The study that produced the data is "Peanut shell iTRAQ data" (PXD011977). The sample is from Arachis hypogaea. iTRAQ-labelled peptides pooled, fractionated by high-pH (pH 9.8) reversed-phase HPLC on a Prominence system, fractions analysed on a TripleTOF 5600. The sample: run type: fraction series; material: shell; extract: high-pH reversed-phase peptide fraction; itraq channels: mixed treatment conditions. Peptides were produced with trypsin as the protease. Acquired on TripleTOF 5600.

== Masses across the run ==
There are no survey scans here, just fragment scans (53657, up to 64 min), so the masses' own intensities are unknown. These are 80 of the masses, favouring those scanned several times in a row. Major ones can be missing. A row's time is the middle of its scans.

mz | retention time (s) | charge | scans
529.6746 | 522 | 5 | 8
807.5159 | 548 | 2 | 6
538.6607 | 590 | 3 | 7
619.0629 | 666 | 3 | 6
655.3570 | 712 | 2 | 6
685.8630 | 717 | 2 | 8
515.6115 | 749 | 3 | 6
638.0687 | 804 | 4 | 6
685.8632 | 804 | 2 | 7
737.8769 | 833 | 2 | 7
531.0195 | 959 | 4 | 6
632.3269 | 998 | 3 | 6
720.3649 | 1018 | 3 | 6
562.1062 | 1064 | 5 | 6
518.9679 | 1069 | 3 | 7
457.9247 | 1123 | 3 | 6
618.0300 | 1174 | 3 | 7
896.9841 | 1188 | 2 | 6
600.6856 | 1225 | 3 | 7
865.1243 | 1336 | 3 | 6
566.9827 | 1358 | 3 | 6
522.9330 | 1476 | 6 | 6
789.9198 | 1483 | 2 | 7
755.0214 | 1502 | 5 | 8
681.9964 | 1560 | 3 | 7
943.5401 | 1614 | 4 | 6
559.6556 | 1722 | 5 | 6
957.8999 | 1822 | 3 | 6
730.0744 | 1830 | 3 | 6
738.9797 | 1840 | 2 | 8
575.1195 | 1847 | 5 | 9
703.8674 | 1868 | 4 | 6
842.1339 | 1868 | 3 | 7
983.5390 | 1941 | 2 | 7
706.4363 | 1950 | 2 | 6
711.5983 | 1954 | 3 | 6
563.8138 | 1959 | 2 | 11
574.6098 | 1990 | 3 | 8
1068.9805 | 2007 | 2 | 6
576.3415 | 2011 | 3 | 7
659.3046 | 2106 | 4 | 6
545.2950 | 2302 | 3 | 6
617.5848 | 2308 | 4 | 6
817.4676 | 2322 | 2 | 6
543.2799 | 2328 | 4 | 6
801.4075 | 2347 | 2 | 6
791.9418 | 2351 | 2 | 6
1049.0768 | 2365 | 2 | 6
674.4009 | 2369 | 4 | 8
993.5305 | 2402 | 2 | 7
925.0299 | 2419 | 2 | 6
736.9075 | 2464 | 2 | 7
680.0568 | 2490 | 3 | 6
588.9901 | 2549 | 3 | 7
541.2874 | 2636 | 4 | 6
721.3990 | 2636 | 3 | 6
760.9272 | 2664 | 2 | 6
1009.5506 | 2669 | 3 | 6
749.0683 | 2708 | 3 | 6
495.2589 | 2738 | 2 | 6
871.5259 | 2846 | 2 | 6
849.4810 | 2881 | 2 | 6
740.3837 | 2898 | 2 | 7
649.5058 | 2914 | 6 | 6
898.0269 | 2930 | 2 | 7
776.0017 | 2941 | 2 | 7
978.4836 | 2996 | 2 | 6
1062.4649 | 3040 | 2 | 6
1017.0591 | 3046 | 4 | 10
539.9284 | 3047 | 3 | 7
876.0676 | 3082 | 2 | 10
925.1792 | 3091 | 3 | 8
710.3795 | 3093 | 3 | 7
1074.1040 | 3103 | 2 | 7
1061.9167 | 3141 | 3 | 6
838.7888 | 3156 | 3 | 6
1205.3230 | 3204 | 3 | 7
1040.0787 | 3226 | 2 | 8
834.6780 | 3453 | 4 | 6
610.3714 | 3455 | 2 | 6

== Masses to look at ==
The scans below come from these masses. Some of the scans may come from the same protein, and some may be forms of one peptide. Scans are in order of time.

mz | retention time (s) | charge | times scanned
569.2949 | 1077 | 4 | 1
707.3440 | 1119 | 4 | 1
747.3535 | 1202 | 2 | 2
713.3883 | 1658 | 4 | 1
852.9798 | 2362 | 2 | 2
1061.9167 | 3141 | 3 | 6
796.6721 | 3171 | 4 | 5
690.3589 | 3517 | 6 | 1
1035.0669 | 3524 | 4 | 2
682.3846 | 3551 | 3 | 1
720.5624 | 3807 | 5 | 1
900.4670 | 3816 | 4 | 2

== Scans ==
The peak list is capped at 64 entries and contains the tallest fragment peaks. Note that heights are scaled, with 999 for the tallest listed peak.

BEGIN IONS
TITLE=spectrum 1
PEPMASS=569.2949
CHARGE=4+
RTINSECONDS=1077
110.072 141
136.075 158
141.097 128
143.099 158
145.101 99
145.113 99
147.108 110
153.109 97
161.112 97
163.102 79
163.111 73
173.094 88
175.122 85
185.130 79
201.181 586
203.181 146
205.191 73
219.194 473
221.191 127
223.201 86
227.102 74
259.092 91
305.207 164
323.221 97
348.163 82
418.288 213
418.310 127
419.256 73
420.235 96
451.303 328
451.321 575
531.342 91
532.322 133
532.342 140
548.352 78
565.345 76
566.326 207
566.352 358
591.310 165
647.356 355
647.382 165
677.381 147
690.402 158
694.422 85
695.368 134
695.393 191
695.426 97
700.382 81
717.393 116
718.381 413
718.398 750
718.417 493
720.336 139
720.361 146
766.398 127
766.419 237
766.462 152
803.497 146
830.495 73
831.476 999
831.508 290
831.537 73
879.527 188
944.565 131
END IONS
Top candidate: (itraq8)-DGNEIIFQESPSTTK(itraq8) [90%]
Peak identities: 451.321 = y1; 591.310 = b3; 720.336 = b4; 420.235 = b1; 419.256 = y5^2

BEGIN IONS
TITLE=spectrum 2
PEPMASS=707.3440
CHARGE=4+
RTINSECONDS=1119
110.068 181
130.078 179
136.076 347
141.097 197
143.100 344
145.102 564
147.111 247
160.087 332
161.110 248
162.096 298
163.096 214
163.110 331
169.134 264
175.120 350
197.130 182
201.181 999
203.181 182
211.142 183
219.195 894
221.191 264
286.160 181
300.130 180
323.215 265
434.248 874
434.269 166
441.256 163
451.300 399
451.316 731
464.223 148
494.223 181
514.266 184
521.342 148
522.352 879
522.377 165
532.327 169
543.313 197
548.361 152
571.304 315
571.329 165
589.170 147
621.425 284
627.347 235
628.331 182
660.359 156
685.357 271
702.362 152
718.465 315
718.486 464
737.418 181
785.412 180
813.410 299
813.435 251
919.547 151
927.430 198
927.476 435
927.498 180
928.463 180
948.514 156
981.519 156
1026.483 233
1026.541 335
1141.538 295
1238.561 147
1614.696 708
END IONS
Top candidate: (itraq8)-EHGGQNVNNEDDFFSNPVAK(itraq8) [99%]
Peak identities: 522.352 = y2; 434.248 = b1; 451.316 = y1; 718.486 = y4; 927.476 = b6; 1026.541 = b7; 571.304 = b2; 813.410 = b5; 621.425 = y3; 685.357 = b4; 543.313 = a2; 628.331 = b3; 286.160 = b2^2; 300.130 = internal GQN; 785.412 = a5; 919.547 = y6

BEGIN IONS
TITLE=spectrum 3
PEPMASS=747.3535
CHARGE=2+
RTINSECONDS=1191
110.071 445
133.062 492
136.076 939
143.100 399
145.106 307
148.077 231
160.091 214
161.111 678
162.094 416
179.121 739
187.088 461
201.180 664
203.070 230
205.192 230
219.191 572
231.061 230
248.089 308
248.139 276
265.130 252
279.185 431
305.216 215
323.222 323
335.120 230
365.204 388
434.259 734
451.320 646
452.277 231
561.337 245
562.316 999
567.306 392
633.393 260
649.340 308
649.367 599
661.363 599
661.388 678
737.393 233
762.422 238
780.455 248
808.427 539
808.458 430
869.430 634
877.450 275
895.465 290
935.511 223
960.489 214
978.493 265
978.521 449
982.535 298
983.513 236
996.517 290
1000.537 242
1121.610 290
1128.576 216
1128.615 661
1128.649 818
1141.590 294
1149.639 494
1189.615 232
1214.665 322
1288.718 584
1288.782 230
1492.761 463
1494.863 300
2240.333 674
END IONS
Top candidate: (itraq8)-EQVFSTYSDN [99%]
Peak identities: 562.316 = b2; 136.076 = Imm-Y; 434.259 = b1; 661.388 = b3; 133.062 = y1; 978.521 = b6-18; 808.458 = b4; 248.089 = y2; 1141.590 = b7-18; 633.393 = a3; 231.061 = y2-17; 335.120 = y3; 305.216 = whole tag

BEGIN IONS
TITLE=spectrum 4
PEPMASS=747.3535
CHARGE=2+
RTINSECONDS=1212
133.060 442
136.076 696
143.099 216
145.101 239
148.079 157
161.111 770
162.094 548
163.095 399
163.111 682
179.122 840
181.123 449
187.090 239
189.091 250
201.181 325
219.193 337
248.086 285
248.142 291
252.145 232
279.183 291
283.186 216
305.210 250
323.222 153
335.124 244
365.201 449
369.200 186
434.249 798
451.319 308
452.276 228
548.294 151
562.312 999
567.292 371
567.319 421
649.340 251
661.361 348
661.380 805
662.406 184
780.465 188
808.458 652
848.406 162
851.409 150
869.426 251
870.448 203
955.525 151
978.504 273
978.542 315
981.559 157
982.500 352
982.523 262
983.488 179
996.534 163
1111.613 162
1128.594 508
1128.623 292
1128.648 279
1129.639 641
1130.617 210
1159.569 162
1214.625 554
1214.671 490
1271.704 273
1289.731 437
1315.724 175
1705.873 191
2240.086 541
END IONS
The same precursor as scan 3 and at about the same time. Shared peaks include scan 3's b1, b2, b3, b4, y1, y2 and y3.
Top candidate: (itraq8)-EQVFSTYSDN [99%]
Peak identities: 562.312 = b2; 661.380 = b3; 434.249 = b1; 136.076 = Imm-Y; 808.458 = b4; 133.060 = y1; 248.086 = y2; 978.504 = b6-18; 305.210 = whole tag; 335.124 = y3; 996.534 = b6

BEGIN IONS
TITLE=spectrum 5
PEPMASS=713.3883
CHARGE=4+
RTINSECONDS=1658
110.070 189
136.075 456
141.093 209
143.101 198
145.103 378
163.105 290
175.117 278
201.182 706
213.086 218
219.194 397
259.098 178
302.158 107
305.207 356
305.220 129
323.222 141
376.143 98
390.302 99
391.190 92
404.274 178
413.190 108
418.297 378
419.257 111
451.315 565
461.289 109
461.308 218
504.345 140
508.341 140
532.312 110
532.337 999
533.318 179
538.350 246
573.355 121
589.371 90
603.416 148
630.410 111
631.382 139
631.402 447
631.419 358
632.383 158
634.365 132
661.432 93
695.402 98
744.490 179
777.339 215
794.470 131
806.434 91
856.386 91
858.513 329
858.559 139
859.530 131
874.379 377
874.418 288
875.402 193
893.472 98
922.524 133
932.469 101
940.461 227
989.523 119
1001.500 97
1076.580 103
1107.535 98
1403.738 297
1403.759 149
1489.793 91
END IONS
Top candidate: (itraq8)-INVINLPDYTPK(itraq8)PPSSDSER [99%]
Peak identities: 532.337 = b2; 136.075 = Imm-Y; 631.402 = b3; 418.297 = b1; 874.379 = y8; 858.513 = b5; 1403.738 = y10; 175.117 = y1; 940.461 = y14^2; 777.339 = y7; 744.490 = b4; 603.416 = a3; 504.345 = a2; 794.470 = internal YTPK(itraq8); 390.302 = a1; 391.190 = y3; 856.386 = y8-18

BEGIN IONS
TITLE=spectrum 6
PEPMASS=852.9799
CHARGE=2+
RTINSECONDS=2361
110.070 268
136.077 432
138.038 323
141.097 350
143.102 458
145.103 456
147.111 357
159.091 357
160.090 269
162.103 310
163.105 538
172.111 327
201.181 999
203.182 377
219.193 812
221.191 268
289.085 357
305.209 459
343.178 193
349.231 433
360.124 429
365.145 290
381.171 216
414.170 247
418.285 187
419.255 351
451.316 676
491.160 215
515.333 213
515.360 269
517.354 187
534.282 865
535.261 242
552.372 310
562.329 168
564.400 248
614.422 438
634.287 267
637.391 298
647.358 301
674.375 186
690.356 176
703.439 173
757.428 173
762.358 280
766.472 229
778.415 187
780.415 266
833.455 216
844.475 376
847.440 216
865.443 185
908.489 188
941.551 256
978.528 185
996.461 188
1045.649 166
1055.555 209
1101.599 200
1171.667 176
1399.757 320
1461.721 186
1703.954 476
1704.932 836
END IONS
Top candidate: (itraq8)-NDIMSLFEK(itraq8) [99%]
Peak identities: 534.282 = b2; 1704.932 = prec; 451.316 = y1; 844.475 = prec-17^2; 419.255 = b1; 647.358 = b3; 847.440 = b5-18; 778.415 = b4; 865.443 = b5; 978.528 = b6; 1171.667 = y7

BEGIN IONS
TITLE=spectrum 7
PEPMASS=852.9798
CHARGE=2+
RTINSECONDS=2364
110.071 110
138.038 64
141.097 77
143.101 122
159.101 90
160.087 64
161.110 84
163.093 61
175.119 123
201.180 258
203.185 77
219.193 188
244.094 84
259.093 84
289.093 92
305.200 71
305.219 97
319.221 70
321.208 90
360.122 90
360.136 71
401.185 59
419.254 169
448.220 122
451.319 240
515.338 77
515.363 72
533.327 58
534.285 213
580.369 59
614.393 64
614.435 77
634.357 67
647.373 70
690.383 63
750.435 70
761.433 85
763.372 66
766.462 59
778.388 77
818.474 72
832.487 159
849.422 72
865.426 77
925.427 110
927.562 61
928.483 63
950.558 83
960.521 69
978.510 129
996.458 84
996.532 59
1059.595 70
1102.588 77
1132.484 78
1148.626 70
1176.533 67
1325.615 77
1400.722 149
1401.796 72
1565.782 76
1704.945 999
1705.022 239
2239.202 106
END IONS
The same precursor as scan 6 and at about the same time. The peaks in common include scan 6's b1, b2, b3, b5, b6 and y1.
Top candidate: (itraq8)-NDIMSLFEK(itraq8) [99%]
Peak identities: 1704.945 = prec; 451.319 = y1; 534.285 = b2; 419.254 = b1; 978.510 = b6; 865.426 = b5; 647.373 = b3; 960.521 = b6-18; 927.562 = y5; 580.369 = y2

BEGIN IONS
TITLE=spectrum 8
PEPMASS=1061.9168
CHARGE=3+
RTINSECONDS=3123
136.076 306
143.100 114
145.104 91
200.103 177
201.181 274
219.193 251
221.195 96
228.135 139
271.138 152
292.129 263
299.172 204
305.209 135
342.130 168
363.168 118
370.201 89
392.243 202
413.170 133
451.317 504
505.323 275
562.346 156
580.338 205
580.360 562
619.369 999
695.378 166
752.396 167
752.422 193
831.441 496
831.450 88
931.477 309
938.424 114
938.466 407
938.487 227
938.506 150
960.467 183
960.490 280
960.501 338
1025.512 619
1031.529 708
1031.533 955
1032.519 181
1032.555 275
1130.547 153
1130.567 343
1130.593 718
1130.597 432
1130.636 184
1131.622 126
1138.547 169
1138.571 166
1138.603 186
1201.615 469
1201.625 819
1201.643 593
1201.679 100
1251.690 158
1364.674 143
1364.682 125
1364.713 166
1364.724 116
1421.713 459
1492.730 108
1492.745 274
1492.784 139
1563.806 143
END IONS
Top candidate: (itraq8)-SINPDEAVAYGAAVQAAILSGEGDEK(itraq8) [99%]
Peak identities: 619.369 = b3; 1031.533 = b7; 1025.512 = y7; 1201.643 = b9; 580.360 = y2; 451.317 = y1; 1421.713 = b11; 1130.597 = b8; 938.466 = y6; 931.477 = y25^3; 136.076 = Imm-Y; 960.490 = b6; 505.323 = b2; 1492.745 = b12; 292.129 = internal AYG; 299.172 = internal AVQ; 392.243 = b1; 752.422 = y4; 1138.603 = y8; 200.103 = internal QA; 342.130 = internal PDE; 752.396 = y12-18^2; 695.378 = y3; 1364.713 = b10; 1251.690 = y9; 562.346 = y2-18; 271.138 = internal QAA; 1563.806 = b13; 228.135 = internal IN; 363.168 = internal AYGA; 831.450 = b5

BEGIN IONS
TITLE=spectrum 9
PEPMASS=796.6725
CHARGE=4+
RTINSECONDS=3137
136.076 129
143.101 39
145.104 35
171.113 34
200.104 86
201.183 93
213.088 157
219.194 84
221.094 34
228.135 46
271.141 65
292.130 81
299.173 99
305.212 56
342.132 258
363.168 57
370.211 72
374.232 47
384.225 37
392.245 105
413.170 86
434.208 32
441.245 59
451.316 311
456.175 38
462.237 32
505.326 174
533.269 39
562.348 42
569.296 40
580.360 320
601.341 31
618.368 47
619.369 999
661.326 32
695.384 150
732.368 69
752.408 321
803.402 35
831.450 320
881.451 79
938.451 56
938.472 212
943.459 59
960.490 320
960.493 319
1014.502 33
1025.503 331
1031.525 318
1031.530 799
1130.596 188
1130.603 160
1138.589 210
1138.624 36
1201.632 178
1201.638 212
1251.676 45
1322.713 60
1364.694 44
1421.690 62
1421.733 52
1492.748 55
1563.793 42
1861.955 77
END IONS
Same neutral mass as scan 8, at another charge and at about the same time. Recurring here: that scan's y1, y2, y3, y4, y6, y7, y8 and y9.
Top candidate: (itraq8)-SINPDEAVAYGAAVQAAILSGEGDEK(itraq8) [99%]
Peak identities: 619.369 = b3; 1031.530 = b7; 1025.503 = y7; 752.408 = y4; 831.450 = b5; 580.360 = y2; 960.493 = b6; 451.316 = y1; 342.132 = internal PDE; 938.472 = y6; 1201.638 = b9; 1138.589 = y8; 1130.596 = b8; 505.326 = b2; 213.088 = internal PD; 695.384 = y3; 136.076 = Imm-Y; 392.245 = b1; 299.173 = internal AVQ; 200.104 = internal QA; 292.130 = internal AYG; 881.451 = y5; 1861.955 = b16; 271.141 = internal QAA; 1322.713 = y10; 943.459 = b6-17; 363.168 = internal AYGA; 305.212 = whole tag; 1492.748 = b12; 1421.733 = b11; 228.135 = internal IN; 1251.676 = y9; 1364.694 = b10; 562.348 = y2-18; 1563.793 = b13; 456.175 = internal NPDE; 384.225 = internal QAAI; 221.094 = internal YG; 171.113 = internal AV; 1014.502 = b7-17

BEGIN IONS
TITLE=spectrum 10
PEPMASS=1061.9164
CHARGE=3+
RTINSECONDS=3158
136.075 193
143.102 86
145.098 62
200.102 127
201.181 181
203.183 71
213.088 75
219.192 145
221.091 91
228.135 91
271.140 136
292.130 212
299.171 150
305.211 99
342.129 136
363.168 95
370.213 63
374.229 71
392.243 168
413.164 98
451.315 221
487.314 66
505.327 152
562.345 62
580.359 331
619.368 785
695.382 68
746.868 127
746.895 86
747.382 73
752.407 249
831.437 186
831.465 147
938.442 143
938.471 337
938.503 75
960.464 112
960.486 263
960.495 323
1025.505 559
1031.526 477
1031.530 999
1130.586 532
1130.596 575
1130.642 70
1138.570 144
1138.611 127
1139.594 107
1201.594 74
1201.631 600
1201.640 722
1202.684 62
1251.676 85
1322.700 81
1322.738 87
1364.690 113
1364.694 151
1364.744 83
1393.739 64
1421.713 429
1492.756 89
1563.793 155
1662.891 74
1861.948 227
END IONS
The same precursor as scan 8. Recurring here: scan 8's b13, y1, y2, y3, y4, y6, y7 and y9.
Top candidate: (itraq8)-SINPDEAVAYGAAVQAAILSGEGDEK(itraq8) [99%]
Peak identities: 1031.530 = b7; 619.368 = b3; 1201.640 = b9; 1130.596 = b8; 1025.505 = y7; 1421.713 = b11; 938.471 = y6; 580.359 = y2; 960.495 = b6; 752.407 = y4; 1861.948 = b16; 451.315 = y1; 292.130 = internal AYG; 136.075 = Imm-Y; 392.243 = b1; 1563.793 = b13; 505.327 = b2; 1364.694 = b10; 299.171 = internal AVQ; 1138.570 = y8; 271.140 = internal QAA; 342.129 = internal PDE; 200.102 = internal QA; 305.211 = whole tag; 413.164 = internal PDEA; 363.168 = internal AYGA; 228.135 = internal IN; 221.091 = internal YG; 1492.756 = b12; 1251.676 = y9; 1322.700 = y10; 213.088 = internal PD; 695.382 = y3; 487.314 = b2-18; 1393.739 = y11; 562.345 = y2-18

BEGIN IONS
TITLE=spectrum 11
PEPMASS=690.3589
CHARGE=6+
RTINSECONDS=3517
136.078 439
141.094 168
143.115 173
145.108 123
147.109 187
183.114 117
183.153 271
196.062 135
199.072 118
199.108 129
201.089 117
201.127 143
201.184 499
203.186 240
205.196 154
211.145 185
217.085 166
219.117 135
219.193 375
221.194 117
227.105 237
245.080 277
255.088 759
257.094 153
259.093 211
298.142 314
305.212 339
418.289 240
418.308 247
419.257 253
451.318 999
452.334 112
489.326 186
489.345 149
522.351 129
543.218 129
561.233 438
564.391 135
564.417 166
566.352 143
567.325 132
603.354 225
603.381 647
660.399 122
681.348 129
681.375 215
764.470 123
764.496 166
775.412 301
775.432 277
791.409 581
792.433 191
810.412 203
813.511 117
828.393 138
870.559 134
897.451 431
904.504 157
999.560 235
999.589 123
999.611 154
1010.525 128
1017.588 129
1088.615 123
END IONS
Top candidate: (itraq8)-IAGGPLGEVTDPLYPGGSFDPLGLADDPEAFAELK(itraq8) [60%]
Peak identities: 451.318 = y1; 603.381 = b4; 136.078 = Imm-Y; 305.212 = whole tag; 418.289 = b1; 489.326 = b2; 564.391 = y2; 999.589 = b8; 764.470 = y4; 813.511 = b6

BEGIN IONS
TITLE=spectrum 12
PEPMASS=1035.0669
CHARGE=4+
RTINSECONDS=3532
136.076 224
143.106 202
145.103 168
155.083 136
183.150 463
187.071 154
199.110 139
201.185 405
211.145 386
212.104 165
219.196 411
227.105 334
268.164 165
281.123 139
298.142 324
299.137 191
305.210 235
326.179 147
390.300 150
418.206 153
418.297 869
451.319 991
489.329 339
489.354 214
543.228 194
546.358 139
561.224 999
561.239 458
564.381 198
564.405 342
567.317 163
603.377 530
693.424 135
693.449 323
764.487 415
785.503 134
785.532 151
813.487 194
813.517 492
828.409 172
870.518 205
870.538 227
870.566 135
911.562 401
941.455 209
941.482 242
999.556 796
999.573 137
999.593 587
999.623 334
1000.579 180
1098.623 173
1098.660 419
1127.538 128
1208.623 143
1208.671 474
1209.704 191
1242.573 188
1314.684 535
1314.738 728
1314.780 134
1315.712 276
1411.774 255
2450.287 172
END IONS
Top candidate: (itraq8)-IAGGPLGEVTDPLYPGGSFDPLGLADDPEAFAELK(itraq8) [99%]
Peak identities: 451.319 = y1; 418.297 = b1; 1314.738 = b11; 603.377 = b4; 813.517 = b6; 1208.671 = y8; 1098.660 = b9; 764.487 = y4; 911.562 = y5; 564.405 = y2; 489.329 = b2; 298.142 = internal PEA; 693.449 = y3; 1411.774 = b12; 870.538 = b7; 136.076 = Imm-Y; 299.137 = internal PGGS; 2450.287 = y21; 212.104 = internal GGP; 268.164 = internal GPL; 567.317 = internal PLGLAD; 390.300 = a1; 546.358 = b3; 999.573 = b8

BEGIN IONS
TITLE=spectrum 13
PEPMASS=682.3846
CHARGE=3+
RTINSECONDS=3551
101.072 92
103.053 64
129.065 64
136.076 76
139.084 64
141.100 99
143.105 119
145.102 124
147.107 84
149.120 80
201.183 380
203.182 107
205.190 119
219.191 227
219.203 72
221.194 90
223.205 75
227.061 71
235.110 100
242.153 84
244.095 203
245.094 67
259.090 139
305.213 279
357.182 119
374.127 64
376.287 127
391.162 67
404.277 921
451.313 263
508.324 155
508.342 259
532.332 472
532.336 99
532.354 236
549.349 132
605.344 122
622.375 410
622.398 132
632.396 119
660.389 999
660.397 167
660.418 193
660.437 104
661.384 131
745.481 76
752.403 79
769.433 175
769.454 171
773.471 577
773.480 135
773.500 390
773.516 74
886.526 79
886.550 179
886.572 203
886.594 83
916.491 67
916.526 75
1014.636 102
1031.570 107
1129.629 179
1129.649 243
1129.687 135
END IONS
Top candidate: (itraq8)-VQQLLQDFFNGK(itraq8) [99%]
Peak identities: 404.277 = b1; 622.375 = y3; 305.213 = whole tag; 451.313 = y1; 508.342 = y2; 1129.649 = b7; 886.572 = b5; 769.454 = y4; 660.397 = b3; 773.480 = b4; 376.287 = a1; 605.344 = y3-17; 632.396 = a3; 1014.636 = b6; 532.336 = b2; 101.072 = Imm-Q; 745.481 = a4; 916.526 = y5; 391.162 = internal QDF

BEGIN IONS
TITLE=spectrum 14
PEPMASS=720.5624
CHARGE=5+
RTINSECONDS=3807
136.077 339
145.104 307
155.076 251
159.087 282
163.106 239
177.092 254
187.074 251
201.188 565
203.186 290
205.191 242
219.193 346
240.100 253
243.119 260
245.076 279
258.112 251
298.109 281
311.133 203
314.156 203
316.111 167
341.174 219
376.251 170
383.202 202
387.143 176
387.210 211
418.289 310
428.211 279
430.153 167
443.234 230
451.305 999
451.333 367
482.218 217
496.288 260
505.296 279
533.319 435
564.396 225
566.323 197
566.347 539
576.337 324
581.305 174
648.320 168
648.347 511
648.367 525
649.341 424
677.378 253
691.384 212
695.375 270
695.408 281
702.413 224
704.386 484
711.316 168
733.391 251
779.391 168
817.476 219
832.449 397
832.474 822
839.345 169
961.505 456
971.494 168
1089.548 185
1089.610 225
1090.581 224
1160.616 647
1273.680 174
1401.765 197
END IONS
Top candidate: (itraq8)-IDDAIEQAIQWLDANQLAEADEFEDK(itraq8) [90%]
Peak identities: 832.474 = b5; 1160.616 = b8; 566.347 = y2; 648.347 = b3; 961.505 = b6; 533.319 = b2; 418.289 = b1; 695.375 = y3; 677.378 = y3-18; 1401.765 = b10; 1273.680 = b9; 971.494 = y5; 316.111 = internal EAD

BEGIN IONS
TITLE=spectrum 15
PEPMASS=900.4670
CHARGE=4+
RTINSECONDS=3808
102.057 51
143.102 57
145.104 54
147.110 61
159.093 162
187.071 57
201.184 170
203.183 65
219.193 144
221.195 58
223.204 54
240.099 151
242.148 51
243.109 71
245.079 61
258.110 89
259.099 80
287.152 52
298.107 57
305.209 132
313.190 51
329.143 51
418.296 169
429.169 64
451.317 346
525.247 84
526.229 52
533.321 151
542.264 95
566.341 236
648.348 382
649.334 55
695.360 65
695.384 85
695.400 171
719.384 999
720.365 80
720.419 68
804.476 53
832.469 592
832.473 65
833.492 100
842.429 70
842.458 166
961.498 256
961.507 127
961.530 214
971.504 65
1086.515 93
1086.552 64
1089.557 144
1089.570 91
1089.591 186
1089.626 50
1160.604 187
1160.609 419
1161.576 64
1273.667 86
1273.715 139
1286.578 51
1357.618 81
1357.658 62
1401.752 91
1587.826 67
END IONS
Same neutral mass as scan 14, in a different charge state and at about the same time. Recurring here: scan 14's b3, b5, b6, b8, b10, y2, y3 and y5.
Top candidate: (itraq8)-IDDAIEQAIQWLDANQLAEADEFEDK(itraq8) [99%]
Peak identities: 719.384 = b4; 1160.609 = b8; 648.348 = b3; 451.317 = y1; 566.341 = y2; 418.296 = b1; 842.458 = y4; 159.093 = Imm-W; 533.321 = b2; 240.099 = internal EQ-18; 1273.715 = b9; 961.507 = b6; 1086.515 = y6; 1089.570 = b7; 1401.752 = b10; 258.110 = internal EQ; 695.384 = y3; 243.109 = internal NQ; 1587.826 = b11; 971.504 = y5; 832.473 = b5; 429.169 = internal DANQ; 1357.658 = y9; 187.071 = internal DA; 804.476 = a5; 329.143 = internal EQA; 242.148 = internal IQ

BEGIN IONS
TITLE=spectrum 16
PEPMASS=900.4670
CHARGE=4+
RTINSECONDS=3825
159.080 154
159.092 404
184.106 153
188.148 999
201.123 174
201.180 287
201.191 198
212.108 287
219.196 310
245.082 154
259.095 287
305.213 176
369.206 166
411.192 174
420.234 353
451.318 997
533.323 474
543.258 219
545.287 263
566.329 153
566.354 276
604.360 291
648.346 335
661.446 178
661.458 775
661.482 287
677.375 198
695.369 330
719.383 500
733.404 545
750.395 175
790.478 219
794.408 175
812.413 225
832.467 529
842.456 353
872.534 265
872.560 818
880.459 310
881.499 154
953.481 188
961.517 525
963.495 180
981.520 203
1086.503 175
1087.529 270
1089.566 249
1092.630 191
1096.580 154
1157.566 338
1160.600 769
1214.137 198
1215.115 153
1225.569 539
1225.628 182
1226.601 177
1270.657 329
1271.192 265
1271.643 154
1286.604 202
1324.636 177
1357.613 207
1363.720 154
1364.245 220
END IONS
Same precursor as scan 15 and at about the same time. Shared peaks include scan 15's b4, b5, b6, b7, b8, y1, y2 and y4.
Top candidate: (itraq8)-IDDAIEQAIQWLDANQLAEADEFEDK(itraq8) [90%]
Peak identities: 451.318 = y1; 1160.600 = b8; 832.467 = b5; 961.517 = b6; 719.383 = b4; 533.323 = b2; 159.092 = Imm-W; 842.456 = y4; 1157.566 = y7; 648.346 = b3; 566.354 = y2; 1089.566 = b7; 543.258 = internal QWLD; 1286.604 = y8; 677.375 = y3-18; 953.481 = y5-18; 305.213 = whole tag

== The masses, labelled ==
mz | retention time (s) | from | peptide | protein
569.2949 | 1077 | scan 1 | (itraq8)-DGNEIIFQESPSTTK(itraq8) | mannan endo-1,4-beta-mannosidase (A0A445CN38)
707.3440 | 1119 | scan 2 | (itraq8)-EHGGQNVNNEDDFFSNPVAK(itraq8) | mannan endo-1,4-beta-mannosidase (A0A445CN38)
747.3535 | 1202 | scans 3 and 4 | (itraq8)-EQVFSTYSDN | Heat shock cognate 70 kDa protein (A0A445DA98)
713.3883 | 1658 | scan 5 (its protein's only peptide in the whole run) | (itraq8)-INVINLPDYTPK(itraq8)PPSSDSER | Glycosyltransferase (A0A444YFZ0) (rests on one peptide)
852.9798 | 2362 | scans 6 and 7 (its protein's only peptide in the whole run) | (itraq8)-NDIMSLFEK(itraq8) | Arf-GAP domain-containing protein (A0A444Y4L8) (rests on one peptide)
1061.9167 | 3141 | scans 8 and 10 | (itraq8)-SINPDEAVAYGAAVQAAILSGEGDEK(itraq8) | Heat shock cognate 70 kDa protein (A0A445DA98) (or a close relative)
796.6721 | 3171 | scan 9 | (itraq8)-SINPDEAVAYGAAVQAAILSGEGDEK(itraq8) | Heat shock cognate 70 kDa protein (A0A445DA98) (or a close relative)
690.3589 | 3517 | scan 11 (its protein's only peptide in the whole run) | (itraq8)-IAGGPLGEVTDPLYPGGSFDPLGLADDPEAFAELK(itraq8) (uncertain) | Chlorophyll a-b binding protein, chloroplastic (A0A445CYP2), if the peptide is right (rests on one peptide)
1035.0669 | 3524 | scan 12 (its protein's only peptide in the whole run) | (itraq8)-IAGGPLGEVTDPLYPGGSFDPLGLADDPEAFAELK(itraq8) | Chlorophyll a-b binding protein, chloroplastic (A0A445CYP2) (rests on one peptide)
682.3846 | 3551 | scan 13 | (itraq8)-VQQLLQDFFNGK(itraq8) | Heat shock cognate 70 kDa protein (A0A445DA98)
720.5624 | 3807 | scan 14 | (itraq8)-IDDAIEQAIQWLDANQLAEADEFEDK(itraq8) | Heat shock cognate 70 kDa protein (A0A445DA98)
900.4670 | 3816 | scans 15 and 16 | (itraq8)-IDDAIEQAIQWLDANQLAEADEFEDK(itraq8) | Heat shock cognate 70 kDa protein (A0A445DA98)

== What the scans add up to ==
- Scans 1 and 2: 2 peptides of mannan endo-1,4-beta-mannosidase (Ahy_A06g027237, A0A445CN38). These scans cover residues 165-184 and 395-409 of its 422 residues.
- Scans 3, 4, 8, 9, 10, 13, 14, 15 and 16: 4 peptides of Heat shock cognate 70 kDa protein (Ahy_A04g017187, A0A445DA98). These scans cover residues 352-363, 368-393, 431-440 and 535-560 of its 604 residues. 1 of the peptides could also come from a close relative.